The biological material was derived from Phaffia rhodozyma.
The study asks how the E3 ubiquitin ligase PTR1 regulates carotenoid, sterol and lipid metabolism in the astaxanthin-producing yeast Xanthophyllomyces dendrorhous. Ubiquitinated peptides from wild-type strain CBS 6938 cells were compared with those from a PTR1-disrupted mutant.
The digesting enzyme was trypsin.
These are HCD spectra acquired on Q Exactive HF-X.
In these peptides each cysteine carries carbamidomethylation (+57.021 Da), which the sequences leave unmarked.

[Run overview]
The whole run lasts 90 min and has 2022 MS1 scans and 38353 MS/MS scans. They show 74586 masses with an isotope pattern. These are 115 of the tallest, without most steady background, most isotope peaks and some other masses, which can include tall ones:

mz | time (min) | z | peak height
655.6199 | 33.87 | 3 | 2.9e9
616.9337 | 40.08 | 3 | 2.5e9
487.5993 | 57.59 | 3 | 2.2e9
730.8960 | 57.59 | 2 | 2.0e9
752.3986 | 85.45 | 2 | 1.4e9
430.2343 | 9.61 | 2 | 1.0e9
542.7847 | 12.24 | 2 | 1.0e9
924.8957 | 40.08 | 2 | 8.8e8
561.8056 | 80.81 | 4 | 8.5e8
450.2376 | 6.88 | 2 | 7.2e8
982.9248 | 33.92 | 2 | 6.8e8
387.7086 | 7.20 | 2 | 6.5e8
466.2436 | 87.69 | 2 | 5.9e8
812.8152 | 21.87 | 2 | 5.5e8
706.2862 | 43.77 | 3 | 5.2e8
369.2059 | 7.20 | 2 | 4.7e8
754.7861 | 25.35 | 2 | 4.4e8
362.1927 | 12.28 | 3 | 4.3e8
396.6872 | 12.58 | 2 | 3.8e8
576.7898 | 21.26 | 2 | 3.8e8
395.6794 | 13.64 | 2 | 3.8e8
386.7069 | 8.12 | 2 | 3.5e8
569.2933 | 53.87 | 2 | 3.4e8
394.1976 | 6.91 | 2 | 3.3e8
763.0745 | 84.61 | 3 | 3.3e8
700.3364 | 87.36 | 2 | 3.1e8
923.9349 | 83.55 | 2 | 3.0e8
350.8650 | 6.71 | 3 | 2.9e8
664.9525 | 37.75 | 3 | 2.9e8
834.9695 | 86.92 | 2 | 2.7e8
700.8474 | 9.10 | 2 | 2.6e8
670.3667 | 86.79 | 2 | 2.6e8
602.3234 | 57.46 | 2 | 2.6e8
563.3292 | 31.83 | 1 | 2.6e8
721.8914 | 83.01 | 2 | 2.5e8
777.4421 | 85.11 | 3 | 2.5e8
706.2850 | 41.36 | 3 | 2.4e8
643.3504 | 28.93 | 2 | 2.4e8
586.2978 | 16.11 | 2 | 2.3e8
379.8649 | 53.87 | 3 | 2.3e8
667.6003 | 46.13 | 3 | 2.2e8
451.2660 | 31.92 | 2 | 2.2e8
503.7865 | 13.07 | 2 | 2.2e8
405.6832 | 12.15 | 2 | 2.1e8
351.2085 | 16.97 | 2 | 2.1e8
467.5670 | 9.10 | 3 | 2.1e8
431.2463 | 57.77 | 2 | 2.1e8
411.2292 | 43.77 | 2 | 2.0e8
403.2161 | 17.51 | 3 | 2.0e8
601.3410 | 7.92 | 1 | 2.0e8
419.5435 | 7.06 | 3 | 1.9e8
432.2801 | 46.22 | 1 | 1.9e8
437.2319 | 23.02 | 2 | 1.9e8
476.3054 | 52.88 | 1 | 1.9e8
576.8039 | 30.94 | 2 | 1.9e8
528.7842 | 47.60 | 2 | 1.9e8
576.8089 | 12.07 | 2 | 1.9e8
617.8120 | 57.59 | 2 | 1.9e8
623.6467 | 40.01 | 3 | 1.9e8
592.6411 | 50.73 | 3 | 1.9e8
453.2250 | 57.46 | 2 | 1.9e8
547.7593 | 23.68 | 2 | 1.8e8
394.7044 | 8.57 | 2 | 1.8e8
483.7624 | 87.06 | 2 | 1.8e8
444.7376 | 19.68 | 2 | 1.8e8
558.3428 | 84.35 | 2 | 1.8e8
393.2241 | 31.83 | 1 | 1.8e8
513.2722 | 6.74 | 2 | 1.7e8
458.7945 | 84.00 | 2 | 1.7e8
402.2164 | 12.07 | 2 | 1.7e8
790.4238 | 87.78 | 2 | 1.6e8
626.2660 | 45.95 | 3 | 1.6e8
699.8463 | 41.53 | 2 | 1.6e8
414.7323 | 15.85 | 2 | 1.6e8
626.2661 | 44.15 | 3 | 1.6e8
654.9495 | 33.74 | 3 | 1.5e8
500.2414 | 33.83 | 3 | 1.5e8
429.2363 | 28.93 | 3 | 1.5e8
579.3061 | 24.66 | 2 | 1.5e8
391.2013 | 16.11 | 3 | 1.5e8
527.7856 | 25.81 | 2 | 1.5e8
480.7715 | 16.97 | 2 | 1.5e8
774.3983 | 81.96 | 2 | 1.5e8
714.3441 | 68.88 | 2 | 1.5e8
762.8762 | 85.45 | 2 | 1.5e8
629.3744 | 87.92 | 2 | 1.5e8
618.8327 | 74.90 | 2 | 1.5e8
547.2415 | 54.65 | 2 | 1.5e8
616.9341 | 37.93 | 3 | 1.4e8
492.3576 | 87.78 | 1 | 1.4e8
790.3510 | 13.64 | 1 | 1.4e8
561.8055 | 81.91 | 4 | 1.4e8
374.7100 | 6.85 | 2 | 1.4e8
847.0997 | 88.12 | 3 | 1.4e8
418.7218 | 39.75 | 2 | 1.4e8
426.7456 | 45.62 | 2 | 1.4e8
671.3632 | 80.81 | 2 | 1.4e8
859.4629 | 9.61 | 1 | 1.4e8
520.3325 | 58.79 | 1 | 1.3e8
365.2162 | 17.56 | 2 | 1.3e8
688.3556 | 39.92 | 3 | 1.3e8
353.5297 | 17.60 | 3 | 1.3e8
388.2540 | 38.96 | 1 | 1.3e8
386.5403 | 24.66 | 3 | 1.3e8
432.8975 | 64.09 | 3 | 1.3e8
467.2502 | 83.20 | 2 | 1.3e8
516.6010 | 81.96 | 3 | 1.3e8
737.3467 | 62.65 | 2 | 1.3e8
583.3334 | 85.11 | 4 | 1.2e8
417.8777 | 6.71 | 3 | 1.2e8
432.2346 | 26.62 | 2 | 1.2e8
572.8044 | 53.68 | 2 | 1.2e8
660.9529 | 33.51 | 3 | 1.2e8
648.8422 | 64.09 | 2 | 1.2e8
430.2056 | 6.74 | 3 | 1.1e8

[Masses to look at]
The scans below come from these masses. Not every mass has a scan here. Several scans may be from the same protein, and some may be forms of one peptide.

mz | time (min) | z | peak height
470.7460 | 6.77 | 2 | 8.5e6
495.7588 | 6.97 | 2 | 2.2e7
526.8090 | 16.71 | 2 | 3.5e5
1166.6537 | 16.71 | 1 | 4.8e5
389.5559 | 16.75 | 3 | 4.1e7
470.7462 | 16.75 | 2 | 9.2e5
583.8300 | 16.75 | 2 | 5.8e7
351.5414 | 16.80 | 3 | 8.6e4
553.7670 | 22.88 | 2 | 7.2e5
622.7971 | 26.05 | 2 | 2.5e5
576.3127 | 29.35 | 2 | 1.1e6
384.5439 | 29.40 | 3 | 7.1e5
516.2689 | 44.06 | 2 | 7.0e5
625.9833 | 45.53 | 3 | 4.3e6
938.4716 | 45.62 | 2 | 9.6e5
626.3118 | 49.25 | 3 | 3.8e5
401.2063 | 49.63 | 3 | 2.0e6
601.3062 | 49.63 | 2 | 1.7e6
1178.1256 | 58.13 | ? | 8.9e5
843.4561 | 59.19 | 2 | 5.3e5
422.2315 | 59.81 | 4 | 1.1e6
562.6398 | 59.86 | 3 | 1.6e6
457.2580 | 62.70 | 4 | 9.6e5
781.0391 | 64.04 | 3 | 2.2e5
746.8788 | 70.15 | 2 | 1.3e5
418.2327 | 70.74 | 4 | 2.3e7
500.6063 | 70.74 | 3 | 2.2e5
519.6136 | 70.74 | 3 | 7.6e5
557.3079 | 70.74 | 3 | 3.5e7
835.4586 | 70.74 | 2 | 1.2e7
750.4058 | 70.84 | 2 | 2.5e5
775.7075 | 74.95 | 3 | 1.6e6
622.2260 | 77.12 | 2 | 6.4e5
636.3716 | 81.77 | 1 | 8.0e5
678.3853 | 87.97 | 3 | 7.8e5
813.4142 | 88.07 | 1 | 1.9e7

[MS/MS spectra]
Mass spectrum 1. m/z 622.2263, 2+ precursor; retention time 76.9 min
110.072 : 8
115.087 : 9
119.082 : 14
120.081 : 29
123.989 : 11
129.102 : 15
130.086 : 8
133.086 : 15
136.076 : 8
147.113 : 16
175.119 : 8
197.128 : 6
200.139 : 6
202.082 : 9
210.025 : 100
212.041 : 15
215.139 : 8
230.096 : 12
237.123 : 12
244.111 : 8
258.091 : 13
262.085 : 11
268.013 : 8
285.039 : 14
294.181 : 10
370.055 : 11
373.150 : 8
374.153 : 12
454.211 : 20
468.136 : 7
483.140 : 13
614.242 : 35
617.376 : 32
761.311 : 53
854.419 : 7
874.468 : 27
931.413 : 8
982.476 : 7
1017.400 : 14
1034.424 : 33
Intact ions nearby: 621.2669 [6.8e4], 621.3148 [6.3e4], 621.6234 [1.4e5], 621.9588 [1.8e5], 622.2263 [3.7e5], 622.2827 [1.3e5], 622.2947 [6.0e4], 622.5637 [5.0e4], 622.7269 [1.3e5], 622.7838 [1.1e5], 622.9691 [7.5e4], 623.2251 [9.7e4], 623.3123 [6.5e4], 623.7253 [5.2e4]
Candidate: none found

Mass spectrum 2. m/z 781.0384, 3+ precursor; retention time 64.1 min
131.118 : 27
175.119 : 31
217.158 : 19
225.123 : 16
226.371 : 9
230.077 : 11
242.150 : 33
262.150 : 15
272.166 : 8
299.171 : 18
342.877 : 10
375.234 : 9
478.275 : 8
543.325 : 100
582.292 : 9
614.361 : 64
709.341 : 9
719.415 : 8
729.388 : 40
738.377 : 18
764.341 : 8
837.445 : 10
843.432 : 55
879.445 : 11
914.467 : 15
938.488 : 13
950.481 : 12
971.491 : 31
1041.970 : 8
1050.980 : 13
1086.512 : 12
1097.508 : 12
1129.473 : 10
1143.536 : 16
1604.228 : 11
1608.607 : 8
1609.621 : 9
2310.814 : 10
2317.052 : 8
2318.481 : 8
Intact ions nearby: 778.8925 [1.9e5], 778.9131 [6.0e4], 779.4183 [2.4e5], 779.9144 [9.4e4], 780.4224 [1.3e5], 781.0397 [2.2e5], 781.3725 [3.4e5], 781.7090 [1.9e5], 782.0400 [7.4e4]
Candidate: IQGLGHLCAM[Oxidation]TGDGANDAPALSR 99%
Matched peaks:
175.119  y1
262.150  y2
375.234  y3
543.325  y5
272.166  y5^2
614.361  y6
729.388  y7
843.432  y8
914.467  y9
971.491  y10
1086.512  y11
1143.536  y12
242.150  b2
299.171  b3
719.415  b7
879.445  b8
950.481  b9
1041.970  y21-17^2
225.123  b2-17
230.077  int. ND

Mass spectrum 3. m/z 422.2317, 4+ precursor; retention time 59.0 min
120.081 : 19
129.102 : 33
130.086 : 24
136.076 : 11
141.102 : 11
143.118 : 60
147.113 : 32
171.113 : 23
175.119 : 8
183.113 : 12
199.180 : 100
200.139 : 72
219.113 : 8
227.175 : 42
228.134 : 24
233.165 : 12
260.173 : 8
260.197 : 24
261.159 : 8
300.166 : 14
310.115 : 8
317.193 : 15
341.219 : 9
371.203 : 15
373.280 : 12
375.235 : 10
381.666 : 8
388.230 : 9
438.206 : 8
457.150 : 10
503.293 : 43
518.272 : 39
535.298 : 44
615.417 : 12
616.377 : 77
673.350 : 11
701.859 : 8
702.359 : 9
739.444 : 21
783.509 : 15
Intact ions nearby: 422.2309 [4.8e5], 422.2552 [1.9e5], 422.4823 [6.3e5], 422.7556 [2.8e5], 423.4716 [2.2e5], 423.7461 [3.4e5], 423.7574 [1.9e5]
Candidate: LGLGDHM[Oxidation]YPAK[GG]ILK 99%
Matched peaks:
147.113  y1
260.197  y2
373.280  y3
615.417  y4
783.509  y6
673.350  y10^2
701.859  y11^2
171.113  b2
341.219  b4
129.102  y1-18
130.086  y1-17
143.118  a2
228.134  int. GLG
310.115  int. GDH
457.150  int. GDHM[Oxidation]
136.076  Imm-Y
702.359  y11^2 iso1

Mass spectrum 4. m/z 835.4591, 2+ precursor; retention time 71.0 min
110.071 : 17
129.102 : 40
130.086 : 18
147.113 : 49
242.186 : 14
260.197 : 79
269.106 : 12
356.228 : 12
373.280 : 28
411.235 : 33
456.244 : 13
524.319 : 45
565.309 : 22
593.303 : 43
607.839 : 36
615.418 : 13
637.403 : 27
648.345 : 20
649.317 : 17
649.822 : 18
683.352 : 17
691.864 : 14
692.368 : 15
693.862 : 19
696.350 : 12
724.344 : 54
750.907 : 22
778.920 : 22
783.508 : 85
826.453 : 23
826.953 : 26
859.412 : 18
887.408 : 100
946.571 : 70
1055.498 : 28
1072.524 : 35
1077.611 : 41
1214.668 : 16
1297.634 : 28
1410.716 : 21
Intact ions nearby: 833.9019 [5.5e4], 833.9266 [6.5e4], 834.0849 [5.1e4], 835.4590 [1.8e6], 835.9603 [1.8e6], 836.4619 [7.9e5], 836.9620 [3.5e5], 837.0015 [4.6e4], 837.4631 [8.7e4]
Compared with scan 3, the neutral mass is about 15.99 Da lighter. Recurring here: that scan's y1, y2, y3, y4 and y6. Shifted by that mass, divided by the ion's charge: scan 3's y11^2 to 693.862.
Candidate: LGLGDHMYPAK[GG]ILK 99%
Matched peaks:
147.113  y1
260.197  y2
373.280  y3
615.418  y4
783.508  y6
946.571  y7
1077.611  y8
1214.668  y9
607.839  y9^2
693.862  y11^2
778.920  y13^2
456.244  b5
593.303  b6
724.344  b7
887.408  b8
1055.498  b10
1297.634  b11
649.317  b11^2
1410.716  b12
129.102  y1-18
130.086  y1-17
242.186  y2-18
565.309  a6
696.350  a7
859.412  a8
826.453  parent-18^2
269.106  int. HM
356.228  int. K[GG]I
411.235  int. PAK[GG]
524.319  int. PAK[GG]I
637.403  int. PAK[GG]IL
110.071  Imm-H
649.822  b11^2 iso1
826.953  parent-18^2 iso1

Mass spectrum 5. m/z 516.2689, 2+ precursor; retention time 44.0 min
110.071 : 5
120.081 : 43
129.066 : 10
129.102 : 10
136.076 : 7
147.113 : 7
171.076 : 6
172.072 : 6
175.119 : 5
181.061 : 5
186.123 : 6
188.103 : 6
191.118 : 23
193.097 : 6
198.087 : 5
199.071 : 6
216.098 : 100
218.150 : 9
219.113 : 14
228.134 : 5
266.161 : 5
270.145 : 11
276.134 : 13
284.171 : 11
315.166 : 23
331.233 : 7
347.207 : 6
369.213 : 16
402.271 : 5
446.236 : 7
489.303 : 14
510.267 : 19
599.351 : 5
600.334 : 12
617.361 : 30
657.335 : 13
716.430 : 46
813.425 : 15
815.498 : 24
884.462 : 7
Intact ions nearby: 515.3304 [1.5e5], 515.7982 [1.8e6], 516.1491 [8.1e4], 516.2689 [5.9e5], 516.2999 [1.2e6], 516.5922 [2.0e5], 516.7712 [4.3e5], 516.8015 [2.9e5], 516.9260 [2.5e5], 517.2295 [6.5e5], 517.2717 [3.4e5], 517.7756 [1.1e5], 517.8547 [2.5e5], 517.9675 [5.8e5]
Candidate: FAGVFPEHK 99%
Matched peaks:
147.113  y1
284.171  y2
510.267  y4
657.335  y5
813.425  y7
884.462  y8
219.113  b2
276.134  b3
129.102  y1-18
266.161  y2-18
191.118  a2
228.134  int. AGV
110.071  Imm-H
120.081  Imm-F

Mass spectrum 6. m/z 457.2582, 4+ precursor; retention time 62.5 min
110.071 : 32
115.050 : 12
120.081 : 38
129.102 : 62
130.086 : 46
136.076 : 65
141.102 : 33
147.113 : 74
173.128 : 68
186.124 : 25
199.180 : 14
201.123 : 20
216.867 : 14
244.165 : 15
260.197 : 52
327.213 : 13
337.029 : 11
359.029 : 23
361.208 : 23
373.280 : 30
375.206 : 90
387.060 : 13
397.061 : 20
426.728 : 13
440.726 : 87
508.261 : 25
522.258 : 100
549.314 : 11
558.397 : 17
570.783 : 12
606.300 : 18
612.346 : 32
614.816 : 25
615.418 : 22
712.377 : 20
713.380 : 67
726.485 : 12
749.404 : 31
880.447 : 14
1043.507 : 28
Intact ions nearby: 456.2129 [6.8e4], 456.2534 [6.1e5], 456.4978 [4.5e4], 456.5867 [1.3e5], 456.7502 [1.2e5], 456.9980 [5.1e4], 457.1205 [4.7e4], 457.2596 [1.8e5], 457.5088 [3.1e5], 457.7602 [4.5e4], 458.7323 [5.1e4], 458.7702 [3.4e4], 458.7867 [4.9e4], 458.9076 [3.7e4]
Relative to scan 4, the neutral mass is about 156.10 Da heavier. The peaks in common include scan 4's y1, y2, y3 and y4. Moved by the same mass: scan 4's b5 to 612.346 (b6 here), b6 to 749.404 (b7 here), b7 to 880.447 (b8 here), b8 to 1043.507 (b9 here).
Candidate: RLGLGDHMYPAK[GG]ILK 99%
Matched peaks:
147.113  y1
260.197  y2
373.280  y3
615.418  y4
327.213  b3
612.346  b6
749.404  b7
375.206  b7^2
880.447  b8
440.726  b8^2
1043.507  b9
522.258  b9^2
570.783  b10^2
606.300  b11^2
129.102  y1-18
130.086  y1-17
110.071  Imm-H
136.076  Imm-Y

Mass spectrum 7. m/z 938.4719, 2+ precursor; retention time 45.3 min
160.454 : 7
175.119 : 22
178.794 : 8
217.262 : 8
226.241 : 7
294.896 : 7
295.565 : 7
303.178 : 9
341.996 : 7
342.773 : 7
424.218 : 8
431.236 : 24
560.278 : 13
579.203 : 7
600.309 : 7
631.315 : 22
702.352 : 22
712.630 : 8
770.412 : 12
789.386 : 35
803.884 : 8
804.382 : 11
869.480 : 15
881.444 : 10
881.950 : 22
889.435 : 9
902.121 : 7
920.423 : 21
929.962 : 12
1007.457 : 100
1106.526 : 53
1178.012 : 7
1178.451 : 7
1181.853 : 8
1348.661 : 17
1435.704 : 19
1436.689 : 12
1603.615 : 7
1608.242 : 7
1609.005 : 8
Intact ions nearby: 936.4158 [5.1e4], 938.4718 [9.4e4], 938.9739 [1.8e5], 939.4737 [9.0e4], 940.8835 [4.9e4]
Candidate: VGLGNSK[GG]VSMSAAEQQR 99%
Matched peaks:
175.119  y1
303.178  y2
431.236  y3
560.278  y4
631.315  y5
702.352  y6
789.386  y7
920.423  y8
1007.457  y9
1106.526  y10
1348.661  y11
1435.704  y12
803.884  y14^2
770.412  b7
869.480  b8
424.218  b5-17
929.962  parent-17^2
804.382  y14^2 iso1

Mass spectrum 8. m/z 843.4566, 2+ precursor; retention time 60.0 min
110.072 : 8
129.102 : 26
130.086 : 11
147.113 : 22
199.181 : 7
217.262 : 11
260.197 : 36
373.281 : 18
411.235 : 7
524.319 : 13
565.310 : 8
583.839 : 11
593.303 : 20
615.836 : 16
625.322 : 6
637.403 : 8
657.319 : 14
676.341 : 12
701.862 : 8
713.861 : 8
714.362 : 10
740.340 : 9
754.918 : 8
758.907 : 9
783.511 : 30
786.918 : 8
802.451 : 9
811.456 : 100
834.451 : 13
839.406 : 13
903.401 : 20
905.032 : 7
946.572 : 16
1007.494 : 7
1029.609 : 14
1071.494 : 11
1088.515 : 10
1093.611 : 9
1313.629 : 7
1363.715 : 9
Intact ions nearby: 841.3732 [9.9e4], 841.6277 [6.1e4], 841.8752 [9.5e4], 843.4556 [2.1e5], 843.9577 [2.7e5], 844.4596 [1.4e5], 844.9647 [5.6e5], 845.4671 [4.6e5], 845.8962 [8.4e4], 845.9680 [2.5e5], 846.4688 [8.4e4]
Same neutral mass as scan 3, at another charge. Shared peaks include that scan's y1, y2, y3, y6 and y11^2.
Candidate: LGLGDHM[Oxidation]YPAK[GG]ILK 99%
Matched peaks:
147.113  y1
260.197  y2
373.281  y3
783.511  y6
946.572  y7
1093.611  y8
615.836  y9^2
701.862  y11^2
786.918  y13^2
593.303  b6
740.340  b7
903.401  b8
1071.494  b10
1313.629  b11
657.319  b11^2
713.861  b12^2
129.102  y1-18
130.086  y1-17
1029.609  y8-64
583.839  y9-64^2
754.918  y13-64^2
676.341  b7-64
839.406  b8-64
1007.494  b10-64
565.310  a6
811.456  parent-64^2
834.451  parent-18^2
411.235  int. PAK[GG]
524.319  int. PAK[GG]I
637.403  int. PAK[GG]IL
110.072  Imm-H
714.362  b12^2 iso1

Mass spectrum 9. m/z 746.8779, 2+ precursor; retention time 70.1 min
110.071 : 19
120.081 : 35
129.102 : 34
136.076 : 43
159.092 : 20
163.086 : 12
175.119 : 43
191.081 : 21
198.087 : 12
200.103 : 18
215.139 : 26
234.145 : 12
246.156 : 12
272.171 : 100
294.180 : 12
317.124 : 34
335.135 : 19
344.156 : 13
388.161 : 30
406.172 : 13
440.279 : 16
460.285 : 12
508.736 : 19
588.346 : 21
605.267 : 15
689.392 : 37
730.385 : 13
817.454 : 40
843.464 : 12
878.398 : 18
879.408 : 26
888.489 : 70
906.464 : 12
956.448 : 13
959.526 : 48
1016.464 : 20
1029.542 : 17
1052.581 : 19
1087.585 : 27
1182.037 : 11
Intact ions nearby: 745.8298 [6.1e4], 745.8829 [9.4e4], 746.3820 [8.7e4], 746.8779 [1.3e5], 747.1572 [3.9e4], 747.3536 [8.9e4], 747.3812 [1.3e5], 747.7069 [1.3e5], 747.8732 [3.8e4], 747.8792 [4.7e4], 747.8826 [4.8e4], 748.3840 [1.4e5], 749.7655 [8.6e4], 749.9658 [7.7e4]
Candidate: [Carbamyl]-FGSAQAAQTGATLAR 90%
Matched peaks:
175.119  y1
246.156  y2
460.285  y4
588.346  y6
689.392  y7
817.454  y8
888.489  y9
959.526  y10
1087.585  y11
191.081  b1
335.135  b3
406.172  b4
605.267  b6
317.124  b3-18
388.161  b4-18
163.086  a1
200.103  int. AQ
215.139  int. TL
344.156  int. GSAQ
120.081  Imm-F

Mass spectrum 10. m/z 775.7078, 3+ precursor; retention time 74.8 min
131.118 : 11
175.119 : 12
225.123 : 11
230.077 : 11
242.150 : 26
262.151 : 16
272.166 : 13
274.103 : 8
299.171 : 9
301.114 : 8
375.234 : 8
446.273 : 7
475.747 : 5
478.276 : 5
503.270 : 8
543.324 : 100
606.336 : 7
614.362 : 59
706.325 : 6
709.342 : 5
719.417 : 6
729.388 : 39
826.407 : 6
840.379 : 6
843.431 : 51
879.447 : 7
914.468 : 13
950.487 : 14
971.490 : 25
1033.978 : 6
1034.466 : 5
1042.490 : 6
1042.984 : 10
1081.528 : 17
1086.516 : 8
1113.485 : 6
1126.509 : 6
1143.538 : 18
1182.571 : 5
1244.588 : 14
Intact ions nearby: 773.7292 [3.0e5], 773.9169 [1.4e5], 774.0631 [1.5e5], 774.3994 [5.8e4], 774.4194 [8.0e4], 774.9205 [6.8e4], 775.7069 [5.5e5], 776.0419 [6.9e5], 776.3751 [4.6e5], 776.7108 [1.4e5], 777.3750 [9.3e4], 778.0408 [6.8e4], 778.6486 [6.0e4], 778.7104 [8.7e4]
Relative to scan 2, this peptide measures about 15.99 Da lighter. Recurring here: scan 2's y5^2, y6, y7, y8, y9, y10, y11 and y12.
Candidate: IQGLGHLCAMTGDGANDAPALSR 99%
Matched peaks:
175.119  y1
262.151  y2
375.234  y3
446.273  y4
543.324  y5
272.166  y5^2
614.362  y6
729.388  y7
843.431  y8
914.468  y9
971.490  y10
1086.516  y11
1143.538  y12
1244.588  y13
1042.490  y21^2
242.150  b2
299.171  b3
606.336  b6
719.417  b7
879.447  b8
950.487  b9
475.747  b9^2
1081.528  b10
1182.571  b11
706.325  b14^2
826.407  y8-17
1126.509  y12-17
1033.978  y21-17^2
225.123  b2-17
230.077  int. ND
274.103  int. TGD
301.114  int. AND
1042.984  y21^2 iso1

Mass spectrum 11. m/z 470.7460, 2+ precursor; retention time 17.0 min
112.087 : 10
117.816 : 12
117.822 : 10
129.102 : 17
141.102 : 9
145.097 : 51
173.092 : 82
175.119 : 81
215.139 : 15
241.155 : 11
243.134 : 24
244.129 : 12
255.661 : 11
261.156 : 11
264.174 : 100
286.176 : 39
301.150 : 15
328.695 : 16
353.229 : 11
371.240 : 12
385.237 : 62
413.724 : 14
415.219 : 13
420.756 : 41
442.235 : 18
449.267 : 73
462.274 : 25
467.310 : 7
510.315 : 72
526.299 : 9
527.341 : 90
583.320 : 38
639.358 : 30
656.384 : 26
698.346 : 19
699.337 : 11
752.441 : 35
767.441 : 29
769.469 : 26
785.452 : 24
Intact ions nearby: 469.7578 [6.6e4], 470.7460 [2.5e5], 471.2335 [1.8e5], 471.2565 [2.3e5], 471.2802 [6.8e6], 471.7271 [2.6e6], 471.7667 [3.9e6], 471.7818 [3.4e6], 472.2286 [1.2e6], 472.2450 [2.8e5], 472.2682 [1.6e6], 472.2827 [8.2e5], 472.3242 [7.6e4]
Candidate: K[GG]DGPPAGGK 90%
Matched peaks:
261.156  y3
526.299  y6
583.320  y7
698.346  y8
129.102  y1-18
244.129  y3-17

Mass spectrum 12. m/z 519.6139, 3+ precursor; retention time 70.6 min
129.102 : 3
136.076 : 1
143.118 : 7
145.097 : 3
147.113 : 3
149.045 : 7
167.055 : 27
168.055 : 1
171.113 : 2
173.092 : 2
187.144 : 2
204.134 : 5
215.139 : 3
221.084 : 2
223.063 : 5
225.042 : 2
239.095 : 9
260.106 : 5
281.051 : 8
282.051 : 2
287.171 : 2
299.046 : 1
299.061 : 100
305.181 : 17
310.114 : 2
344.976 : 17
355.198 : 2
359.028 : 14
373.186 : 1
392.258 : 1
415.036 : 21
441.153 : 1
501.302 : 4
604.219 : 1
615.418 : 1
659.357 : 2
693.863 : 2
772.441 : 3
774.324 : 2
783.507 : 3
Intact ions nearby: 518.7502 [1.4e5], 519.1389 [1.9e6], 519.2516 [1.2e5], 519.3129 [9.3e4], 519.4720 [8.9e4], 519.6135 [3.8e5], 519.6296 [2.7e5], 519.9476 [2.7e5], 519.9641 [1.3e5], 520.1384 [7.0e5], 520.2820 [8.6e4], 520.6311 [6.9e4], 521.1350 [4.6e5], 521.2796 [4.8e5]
Compared with scan 4, the neutral mass is about 113.08 Da lighter. The two peak together, so the shorter may have broken off the longer in the ion source. Recurring here: that scan's y1, y4, y6 and y11^2. Shifted by that mass: scan 4's b8 to 774.324 (b7 here).
Candidate: GLGDHMYPAK[GG]ILK 65%
Matched peaks:
147.113  y1
187.144  y3^2
615.418  y4
783.507  y6
392.258  y6^2
693.863  y11^2
171.113  b2
774.324  b7
129.102  y1-18
143.118  a2
136.076  Imm-Y

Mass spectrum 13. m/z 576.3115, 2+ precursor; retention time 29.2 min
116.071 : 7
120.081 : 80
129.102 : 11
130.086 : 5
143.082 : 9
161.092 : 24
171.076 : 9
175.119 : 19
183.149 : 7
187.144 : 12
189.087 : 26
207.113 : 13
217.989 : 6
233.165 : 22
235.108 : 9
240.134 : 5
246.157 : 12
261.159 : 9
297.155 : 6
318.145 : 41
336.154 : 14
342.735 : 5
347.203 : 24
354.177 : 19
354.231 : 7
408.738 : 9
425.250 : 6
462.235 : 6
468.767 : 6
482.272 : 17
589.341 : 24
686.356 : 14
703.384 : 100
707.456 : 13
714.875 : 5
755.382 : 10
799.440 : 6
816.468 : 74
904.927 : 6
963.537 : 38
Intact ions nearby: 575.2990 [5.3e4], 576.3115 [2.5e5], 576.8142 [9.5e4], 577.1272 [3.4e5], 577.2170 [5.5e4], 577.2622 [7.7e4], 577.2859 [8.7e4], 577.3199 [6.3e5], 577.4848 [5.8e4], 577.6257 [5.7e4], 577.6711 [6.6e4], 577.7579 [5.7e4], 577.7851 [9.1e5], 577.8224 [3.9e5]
Candidate: TSFLNK[GG]TAR 99%
Matched peaks:
175.119  y1
246.157  y2
347.203  y3
589.341  y4
703.384  y5
816.468  y6
408.738  y6^2
963.537  y7
482.272  y7^2
189.087  b2
336.154  b3
686.356  y5-17
799.440  y6-17
171.076  b2-18
318.145  b3-18
161.092  a2
207.113  int. SF-28
233.165  int. FL-28
235.108  int. SF
261.159  int. FL
462.235  int. SFLN
120.081  Imm-F

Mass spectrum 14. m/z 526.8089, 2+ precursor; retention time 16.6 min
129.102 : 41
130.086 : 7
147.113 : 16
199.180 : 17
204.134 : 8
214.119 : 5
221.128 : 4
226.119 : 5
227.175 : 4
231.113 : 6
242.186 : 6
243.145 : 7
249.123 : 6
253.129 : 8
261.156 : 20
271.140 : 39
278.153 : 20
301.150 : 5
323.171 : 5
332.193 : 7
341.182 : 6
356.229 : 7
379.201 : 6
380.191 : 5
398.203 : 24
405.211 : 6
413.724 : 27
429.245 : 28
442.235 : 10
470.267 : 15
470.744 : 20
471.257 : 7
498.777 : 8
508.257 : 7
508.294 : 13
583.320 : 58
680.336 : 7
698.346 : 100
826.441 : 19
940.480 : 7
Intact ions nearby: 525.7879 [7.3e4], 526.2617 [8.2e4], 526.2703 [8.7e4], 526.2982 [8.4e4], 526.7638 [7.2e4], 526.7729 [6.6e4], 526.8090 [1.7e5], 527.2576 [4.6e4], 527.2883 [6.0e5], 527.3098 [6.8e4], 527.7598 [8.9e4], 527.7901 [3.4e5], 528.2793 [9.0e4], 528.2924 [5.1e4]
Compared with scan 11, this peptide measures about 112.13 Da heavier. Shared peaks include that scan's y3, y7 and y8.
Candidate: ILKDGPPAGGK 99%
Matched peaks:
147.113  y1
204.134  y2
261.156  y3
332.193  y4
429.245  y5
583.320  y7
698.346  y8
826.441  y9
413.724  y9^2
470.267  y10^2
227.175  b2
129.102  y1-18
130.086  y1-17
243.145  y3-18
680.336  y8-18
405.211  y9-17^2
199.180  a2
226.119  int. PAG
242.186  int. LK
301.150  int. KDG
323.171  int. GPPA
380.191  int. PPAGG
398.203  int. KDGP

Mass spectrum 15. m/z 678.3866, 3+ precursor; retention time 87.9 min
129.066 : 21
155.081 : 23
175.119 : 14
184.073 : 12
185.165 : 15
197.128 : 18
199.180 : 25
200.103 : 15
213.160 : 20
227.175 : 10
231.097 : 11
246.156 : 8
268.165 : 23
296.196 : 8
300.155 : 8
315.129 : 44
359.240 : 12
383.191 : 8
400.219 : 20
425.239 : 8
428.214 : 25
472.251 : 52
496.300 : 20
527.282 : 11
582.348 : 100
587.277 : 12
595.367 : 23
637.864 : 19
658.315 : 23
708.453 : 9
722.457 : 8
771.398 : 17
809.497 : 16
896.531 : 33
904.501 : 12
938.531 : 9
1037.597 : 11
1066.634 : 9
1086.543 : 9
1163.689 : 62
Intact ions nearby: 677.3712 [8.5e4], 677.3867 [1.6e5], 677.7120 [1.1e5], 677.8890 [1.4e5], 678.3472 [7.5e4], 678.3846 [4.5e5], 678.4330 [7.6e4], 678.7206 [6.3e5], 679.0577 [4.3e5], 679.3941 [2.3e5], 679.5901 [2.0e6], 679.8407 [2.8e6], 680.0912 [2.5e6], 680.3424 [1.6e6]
Candidate: GAADIVLTEPGLSTIVHAIR 99%
Matched peaks:
175.119  y1
359.240  y3
496.300  y4
595.367  y5
708.453  y6
809.497  y7
896.531  y8
1066.634  y10
1163.689  y11
582.348  y11^2
129.066  b2
200.103  b3
315.129  b4
428.214  b5
527.282  b6
637.864  y12-18^2
400.219  a5
155.081  int. PG
185.165  int. IV-28
213.160  int. IV
231.097  int. TE
268.165  int. PGL
300.155  int. ADI

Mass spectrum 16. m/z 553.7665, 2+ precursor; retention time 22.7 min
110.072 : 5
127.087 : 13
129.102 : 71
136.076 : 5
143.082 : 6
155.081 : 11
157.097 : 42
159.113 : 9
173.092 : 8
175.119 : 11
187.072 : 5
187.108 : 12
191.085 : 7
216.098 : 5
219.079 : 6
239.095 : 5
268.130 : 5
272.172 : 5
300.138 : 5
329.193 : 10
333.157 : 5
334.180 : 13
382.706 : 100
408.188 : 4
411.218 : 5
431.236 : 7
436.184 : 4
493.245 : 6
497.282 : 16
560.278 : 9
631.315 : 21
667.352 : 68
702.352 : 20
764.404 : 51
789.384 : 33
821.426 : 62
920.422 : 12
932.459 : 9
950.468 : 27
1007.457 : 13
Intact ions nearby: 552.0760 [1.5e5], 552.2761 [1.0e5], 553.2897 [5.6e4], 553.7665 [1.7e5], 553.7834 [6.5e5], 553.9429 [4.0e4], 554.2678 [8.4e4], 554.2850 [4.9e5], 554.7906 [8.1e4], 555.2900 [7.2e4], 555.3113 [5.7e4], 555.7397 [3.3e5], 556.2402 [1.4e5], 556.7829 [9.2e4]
Against scan 7, the neutral mass is about 769.41 Da lighter. The peaks in common include scan 7's y1, y3, y4, y5, y6, y7, y8 and y9.
Candidate: VSMSAAEQQR 99%
Matched peaks:
175.119  y1
431.236  y3
560.278  y4
631.315  y5
702.352  y6
789.384  y7
920.422  y8
1007.457  y9
187.108  b2
300.138  b3-18
159.113  a2

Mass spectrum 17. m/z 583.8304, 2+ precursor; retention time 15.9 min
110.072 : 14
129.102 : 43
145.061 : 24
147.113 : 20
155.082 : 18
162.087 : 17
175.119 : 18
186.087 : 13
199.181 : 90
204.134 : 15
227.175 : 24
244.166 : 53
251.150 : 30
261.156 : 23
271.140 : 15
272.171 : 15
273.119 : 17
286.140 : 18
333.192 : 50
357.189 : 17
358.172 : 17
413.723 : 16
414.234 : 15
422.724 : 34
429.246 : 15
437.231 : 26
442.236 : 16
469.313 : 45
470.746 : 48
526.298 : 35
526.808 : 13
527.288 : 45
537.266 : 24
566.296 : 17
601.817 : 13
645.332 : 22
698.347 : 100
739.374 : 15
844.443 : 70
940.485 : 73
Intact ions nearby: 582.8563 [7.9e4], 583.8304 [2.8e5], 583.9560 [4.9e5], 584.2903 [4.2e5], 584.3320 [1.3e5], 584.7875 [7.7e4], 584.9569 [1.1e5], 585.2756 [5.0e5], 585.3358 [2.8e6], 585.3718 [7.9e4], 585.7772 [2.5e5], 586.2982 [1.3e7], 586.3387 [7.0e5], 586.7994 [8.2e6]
Compared with scan 14, this peptide measures about 114.04 Da heavier. The peaks in common include that scan's b2, y1, y2, y3, y5 and y8. Moved by the same mass, divided by the ion's charge: that scan's y9 to 940.485, y9^2 to 470.746, y10^2 to 527.288.
Candidate: ILK[GG]DGPPAGGK 99%
Matched peaks:
147.113  y1
204.134  y2
261.156  y3
429.246  y5
526.298  y6
698.347  y8
940.485  y9
470.746  y9^2
527.288  y10^2
227.175  b2
469.313  b3
129.102  y1-18
566.296  y7-17
199.181  a2
155.082  int. GP
186.087  int. AGG
358.172  int. K[GG]D

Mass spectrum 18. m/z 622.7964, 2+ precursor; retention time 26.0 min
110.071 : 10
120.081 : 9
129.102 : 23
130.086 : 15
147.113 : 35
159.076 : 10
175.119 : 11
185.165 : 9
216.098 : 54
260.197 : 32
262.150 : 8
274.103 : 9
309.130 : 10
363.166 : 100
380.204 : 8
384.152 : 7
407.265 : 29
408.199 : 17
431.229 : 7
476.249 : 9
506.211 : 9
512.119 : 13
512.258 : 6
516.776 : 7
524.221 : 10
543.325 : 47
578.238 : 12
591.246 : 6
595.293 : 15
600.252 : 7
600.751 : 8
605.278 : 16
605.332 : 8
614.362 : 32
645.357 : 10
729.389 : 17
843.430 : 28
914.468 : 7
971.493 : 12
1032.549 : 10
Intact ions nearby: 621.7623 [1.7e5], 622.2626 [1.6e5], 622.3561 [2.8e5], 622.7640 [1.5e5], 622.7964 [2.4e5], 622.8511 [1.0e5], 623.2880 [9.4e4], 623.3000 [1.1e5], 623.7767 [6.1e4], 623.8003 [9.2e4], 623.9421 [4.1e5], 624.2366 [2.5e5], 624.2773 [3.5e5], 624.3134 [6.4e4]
Against scan 10, the neutral mass is about 1080.52 Da lighter. Recurring here: that scan's y1, y2, y5, y6, y7, y8, y9 and y10.
Candidate: TGDGANDAPALSR 99%
Matched peaks:
175.119  y1
262.150  y2
543.325  y5
614.362  y6
729.389  y7
843.430  y8
914.468  y9
971.493  y10
159.076  b2
274.103  b3
384.152  b5-18

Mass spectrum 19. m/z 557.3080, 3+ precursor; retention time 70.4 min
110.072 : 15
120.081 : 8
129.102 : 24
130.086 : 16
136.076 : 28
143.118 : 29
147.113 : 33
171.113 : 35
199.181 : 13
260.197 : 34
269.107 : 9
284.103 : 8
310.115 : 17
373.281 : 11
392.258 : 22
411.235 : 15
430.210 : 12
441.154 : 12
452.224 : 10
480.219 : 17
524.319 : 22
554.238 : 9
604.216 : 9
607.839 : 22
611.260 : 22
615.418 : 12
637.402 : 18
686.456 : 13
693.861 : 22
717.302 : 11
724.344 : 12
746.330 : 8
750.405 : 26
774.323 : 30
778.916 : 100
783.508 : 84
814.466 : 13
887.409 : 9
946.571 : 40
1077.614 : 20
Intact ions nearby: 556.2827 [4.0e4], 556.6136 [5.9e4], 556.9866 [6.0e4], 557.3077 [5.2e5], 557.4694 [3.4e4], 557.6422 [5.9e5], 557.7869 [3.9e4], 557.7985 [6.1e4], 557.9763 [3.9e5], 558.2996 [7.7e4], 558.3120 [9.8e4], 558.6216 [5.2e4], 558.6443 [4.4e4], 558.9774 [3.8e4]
Same neutral mass as scan 4, in a different charge state. The peaks in common include scan 4's y3, y4, y6, y7, y8, y9^2, y11^2 and y13^2.
Candidate: LGLGDHMYPAK[GG]ILK 99%
Matched peaks:
147.113  y1
260.197  y2
373.281  y3
615.418  y4
686.456  y5
783.508  y6
392.258  y6^2
946.571  y7
1077.614  y8
607.839  y9^2
693.861  y11^2
750.405  y12^2
778.916  y13^2
171.113  b2
724.344  b7
887.409  b8
129.102  y1-18
130.086  y1-17
143.118  a2
269.107  int. HM
310.115  int. GDH
411.235  int. PAK[GG]
441.154  int. GDHM
524.319  int. PAK[GG]I
637.402  int. PAK[GG]IL
110.072  Imm-H
136.076  Imm-Y

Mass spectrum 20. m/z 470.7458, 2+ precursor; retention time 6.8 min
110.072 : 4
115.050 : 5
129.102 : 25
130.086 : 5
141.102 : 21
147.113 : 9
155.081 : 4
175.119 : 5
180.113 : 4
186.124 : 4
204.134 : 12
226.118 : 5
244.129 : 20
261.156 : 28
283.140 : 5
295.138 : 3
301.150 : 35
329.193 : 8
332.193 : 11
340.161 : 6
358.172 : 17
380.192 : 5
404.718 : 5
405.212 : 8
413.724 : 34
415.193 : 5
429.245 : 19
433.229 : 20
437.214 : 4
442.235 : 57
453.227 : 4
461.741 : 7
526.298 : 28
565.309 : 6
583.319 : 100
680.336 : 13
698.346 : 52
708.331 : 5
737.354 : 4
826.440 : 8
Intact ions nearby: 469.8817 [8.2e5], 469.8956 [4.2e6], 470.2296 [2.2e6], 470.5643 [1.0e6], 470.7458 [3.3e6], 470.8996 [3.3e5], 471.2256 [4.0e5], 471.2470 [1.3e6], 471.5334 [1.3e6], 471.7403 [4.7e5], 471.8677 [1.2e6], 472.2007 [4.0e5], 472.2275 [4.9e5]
The same precursor as scan 11, but 10 min earlier. The peaks in common include that scan's y3, y6, y7 and y8.
Candidate: K[GG]DGPPAGGK 99%
Matched peaks:
147.113  y1
204.134  y2
261.156  y3
332.193  y4
429.245  y5
526.298  y6
583.319  y7
698.346  y8
358.172  b2
415.193  b3
680.336  b6
737.354  b7
129.102  y1-18
130.086  y1-17
186.124  y2-18
244.129  y3-17
340.161  b2-18
461.741  parent-18^2
115.050  int. GG
155.081  int. GP
226.118  int. PAG
283.140  int. PAGG
380.192  int. PPAGG

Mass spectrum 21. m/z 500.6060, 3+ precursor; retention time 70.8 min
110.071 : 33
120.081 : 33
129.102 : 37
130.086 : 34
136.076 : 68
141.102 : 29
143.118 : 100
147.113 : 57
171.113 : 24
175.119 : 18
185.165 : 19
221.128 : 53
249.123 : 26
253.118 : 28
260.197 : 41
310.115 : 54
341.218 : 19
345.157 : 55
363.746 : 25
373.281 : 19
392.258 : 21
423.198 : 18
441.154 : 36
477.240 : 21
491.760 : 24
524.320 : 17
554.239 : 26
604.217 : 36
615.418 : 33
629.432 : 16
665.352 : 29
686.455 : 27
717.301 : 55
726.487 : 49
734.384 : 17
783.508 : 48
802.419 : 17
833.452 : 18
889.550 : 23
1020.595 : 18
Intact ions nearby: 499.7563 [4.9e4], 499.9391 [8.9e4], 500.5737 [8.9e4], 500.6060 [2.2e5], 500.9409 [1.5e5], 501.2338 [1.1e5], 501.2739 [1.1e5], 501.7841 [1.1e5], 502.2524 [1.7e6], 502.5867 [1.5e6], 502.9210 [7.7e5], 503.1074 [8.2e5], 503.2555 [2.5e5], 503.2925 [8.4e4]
Compared with scan 19, this peptide measures about 170.11 Da lighter. The two peak together, so the shorter may have broken off the longer in the ion source. Recurring here: scan 19's b2, y1, y2, y3, y4, y5, y6 and y6^2. Moved by the same mass, divided by the ion's charge: that scan's b7 to 554.239 (b5 here), b8 to 717.301 (b6 here), y12^2 to 665.352 (y10^2 here).
Candidate: LGDHMYPAK[GG]ILK 99%
Matched peaks:
147.113  y1
260.197  y2
373.281  y3
615.418  y4
686.455  y5
783.508  y6
392.258  y6^2
665.352  y10^2
171.113  b2
423.198  b4
554.239  b5
717.301  b6
129.102  y1-18
130.086  y1-17
143.118  a2
310.115  int. GDH
441.154  int. GDHM
524.320  int. PAK[GG]I
110.071  Imm-H
136.076  Imm-Y

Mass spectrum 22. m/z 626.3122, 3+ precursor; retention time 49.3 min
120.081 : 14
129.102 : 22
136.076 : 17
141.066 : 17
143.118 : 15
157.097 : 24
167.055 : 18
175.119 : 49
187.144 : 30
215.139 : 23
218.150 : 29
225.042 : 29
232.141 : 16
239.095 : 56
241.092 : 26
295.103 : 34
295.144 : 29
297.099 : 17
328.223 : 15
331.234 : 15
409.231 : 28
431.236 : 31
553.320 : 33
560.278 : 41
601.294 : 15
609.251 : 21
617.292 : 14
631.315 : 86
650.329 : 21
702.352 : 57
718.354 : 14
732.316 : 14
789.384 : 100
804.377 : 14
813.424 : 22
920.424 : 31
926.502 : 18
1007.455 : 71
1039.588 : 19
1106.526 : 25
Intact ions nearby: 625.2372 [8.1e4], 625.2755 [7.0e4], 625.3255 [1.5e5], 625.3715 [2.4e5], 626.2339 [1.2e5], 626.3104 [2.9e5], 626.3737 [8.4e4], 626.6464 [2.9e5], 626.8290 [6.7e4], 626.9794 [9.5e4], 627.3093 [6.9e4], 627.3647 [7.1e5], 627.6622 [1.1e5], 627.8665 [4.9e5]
Compared with scan 7, this peptide measures about 0.99 Da heavier. Shared peaks include scan 7's y3, y4, y5, y6, y7, y8, y9 and y10. Moved by the same mass, divided by the ion's charge: scan 7's y14^2 to 804.377.
Candidate: VGLGN[Deamidated]SK[GG]VSMSAAEQQR 90%
Matched peaks:
175.119  y1
431.236  y3
560.278  y4
631.315  y5
702.352  y6
789.384  y7
920.424  y8
1007.455  y9
1106.526  y10
718.354  y12^2
804.377  y14^2
157.097  b2
129.102  a2

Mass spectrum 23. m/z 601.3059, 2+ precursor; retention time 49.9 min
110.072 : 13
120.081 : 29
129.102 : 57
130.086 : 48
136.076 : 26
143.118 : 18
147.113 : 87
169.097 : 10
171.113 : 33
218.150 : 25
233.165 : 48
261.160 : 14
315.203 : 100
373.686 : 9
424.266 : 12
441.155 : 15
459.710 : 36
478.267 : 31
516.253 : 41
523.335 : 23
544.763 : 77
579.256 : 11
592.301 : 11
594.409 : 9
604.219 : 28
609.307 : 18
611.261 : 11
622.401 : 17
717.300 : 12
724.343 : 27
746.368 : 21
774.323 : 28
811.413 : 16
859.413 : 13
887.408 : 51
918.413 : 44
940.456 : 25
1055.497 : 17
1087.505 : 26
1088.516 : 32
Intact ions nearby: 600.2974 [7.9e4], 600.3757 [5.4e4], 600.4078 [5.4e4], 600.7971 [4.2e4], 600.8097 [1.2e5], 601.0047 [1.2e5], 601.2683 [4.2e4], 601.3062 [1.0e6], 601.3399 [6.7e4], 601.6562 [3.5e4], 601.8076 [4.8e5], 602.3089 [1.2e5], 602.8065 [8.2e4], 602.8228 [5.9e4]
Against scan 19, this peptide measures about 468.30 Da lighter. Shared peaks include that scan's b2, b7, b8 and y1. Moved by the same mass, divided by the ion's charge: scan 19's y5 to 218.150 (y2 here), y6 to 315.203 (y3 here), y7 to 478.267 (y4 here), y8 to 609.307 (y5 here), y9^2 to 373.686 (y6^2 here).
Candidate: LGLGDHMYPAK 99%
Matched peaks:
147.113  y1
218.150  y2
315.203  y3
478.267  y4
609.307  y5
746.368  y6
373.686  y6^2
918.413  y8
459.710  y8^2
516.253  y9^2
1088.516  y10
544.763  y10^2
171.113  b2
724.343  b7
887.408  b8
1055.497  b10
129.102  y1-18
130.086  y1-17
143.118  a2
859.413  a8
592.301  parent-18^2
169.097  int. PA
441.155  int. GDHM
110.072  Imm-H
136.076  Imm-Y

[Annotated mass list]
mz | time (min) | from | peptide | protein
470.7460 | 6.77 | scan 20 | K[GG]DGPPAGGK | Plasma membrane ATPase (A0A0F7SPR8)
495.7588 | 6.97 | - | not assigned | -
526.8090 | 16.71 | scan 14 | ILKDGPPAGGK | Plasma membrane ATPase (A0A0F7SPR8)
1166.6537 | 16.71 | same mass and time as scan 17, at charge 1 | ILK[GG]DGPPAGGK | Plasma membrane ATPase (A0A0F7SPR8)
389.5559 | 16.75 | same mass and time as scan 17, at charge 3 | ILK[GG]DGPPAGGK | Plasma membrane ATPase (A0A0F7SPR8)
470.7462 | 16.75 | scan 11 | K[GG]DGPPAGGK | Plasma membrane ATPase (A0A0F7SPR8)
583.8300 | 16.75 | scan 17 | ILK[GG]DGPPAGGK | Plasma membrane ATPase (A0A0F7SPR8)
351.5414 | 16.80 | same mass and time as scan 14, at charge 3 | ILKDGPPAGGK | Plasma membrane ATPase (A0A0F7SPR8)
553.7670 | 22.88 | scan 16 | VSMSAAEQQR | Plasma membrane ATPase (A0A0F7SPR8)
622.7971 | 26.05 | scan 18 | TGDGANDAPALSR | Plasma membrane ATPase (A0A0F7SPR8)
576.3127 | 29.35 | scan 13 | TSFLNK[GG]TAR | Plasma membrane ATPase (A0A0F7SPR8)
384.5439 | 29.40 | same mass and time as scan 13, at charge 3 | TSFLNK[GG]TAR | Plasma membrane ATPase (A0A0F7SPR8)
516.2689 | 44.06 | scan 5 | FAGVFPEHK | Plasma membrane ATPase (A0A0F7SPR8)
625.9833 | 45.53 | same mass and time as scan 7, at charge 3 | VGLGNSK[GG]VSMSAAEQQR | Plasma membrane ATPase (A0A0F7SPR8)
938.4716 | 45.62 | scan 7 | VGLGNSK[GG]VSMSAAEQQR | Plasma membrane ATPase (A0A0F7SPR8)
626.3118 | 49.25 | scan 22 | VGLGN[Deamidated]SK[GG]VSMSAAEQQR | Plasma membrane ATPase (A0A0F7SPR8)
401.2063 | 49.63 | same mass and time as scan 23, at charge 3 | LGLGDHMYPAK | Plasma membrane ATPase (A0A0F7SPR8)
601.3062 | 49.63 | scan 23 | LGLGDHMYPAK | Plasma membrane ATPase (A0A0F7SPR8)
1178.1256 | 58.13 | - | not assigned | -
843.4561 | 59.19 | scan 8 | LGLGDHM[Oxidation]YPAK[GG]ILK | Plasma membrane ATPase (A0A0F7SPR8)
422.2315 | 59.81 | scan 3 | LGLGDHM[Oxidation]YPAK[GG]ILK | Plasma membrane ATPase (A0A0F7SPR8)
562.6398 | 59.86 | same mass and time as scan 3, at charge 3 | LGLGDHM[Oxidation]YPAK[GG]ILK | Plasma membrane ATPase (A0A0F7SPR8)
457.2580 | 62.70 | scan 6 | RLGLGDHMYPAK[GG]ILK | Plasma membrane ATPase (A0A0F7SPR8)
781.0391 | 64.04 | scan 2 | IQGLGHLCAM[Oxidation]TGDGANDAPALSR | Plasma membrane ATPase (A0A0F7SPR8)
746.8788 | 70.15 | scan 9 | [Carbamyl]-FGSAQAAQTGATLAR | Plasma membrane ATPase (A0A0F7SPR8)
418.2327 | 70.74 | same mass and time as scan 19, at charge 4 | LGLGDHMYPAK[GG]ILK | Plasma membrane ATPase (A0A0F7SPR8)
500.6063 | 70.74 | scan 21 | LGDHMYPAK[GG]ILK | Plasma membrane ATPase (A0A0F7SPR8)
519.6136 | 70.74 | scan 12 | GLGDHMYPAK[GG]ILK (uncertain) | Plasma membrane ATPase (A0A0F7SPR8), if the peptide is right
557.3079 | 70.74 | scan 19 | LGLGDHMYPAK[GG]ILK | Plasma membrane ATPase (A0A0F7SPR8)
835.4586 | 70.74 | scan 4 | LGLGDHMYPAK[GG]ILK | Plasma membrane ATPase (A0A0F7SPR8)
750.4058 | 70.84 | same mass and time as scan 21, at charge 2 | LGDHMYPAK[GG]ILK | Plasma membrane ATPase (A0A0F7SPR8)
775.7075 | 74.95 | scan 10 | IQGLGHLCAMTGDGANDAPALSR | Plasma membrane ATPase (A0A0F7SPR8)
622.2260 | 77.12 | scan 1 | not assigned | -
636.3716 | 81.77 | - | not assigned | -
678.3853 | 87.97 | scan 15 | GAADIVLTEPGLSTIVHAIR | Plasma membrane ATPase (A0A0F7SPR8)
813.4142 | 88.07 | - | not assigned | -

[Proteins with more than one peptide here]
- Scans 2, 3, 4, 5, 6, 7, 8, 9, 10, 11, 13, 14, 15, 16, 17, 18, 19, 20, 21, 22 and 23: 14 peptides of Plasma membrane ATPase (A0A0F7SPR8, Phaffia rhodozyma). These scans cover residues 575-597, 611-619, 626-648, 664-683, 935-943 and 945-976 of its 981 residues. Scan 12 may belong here too.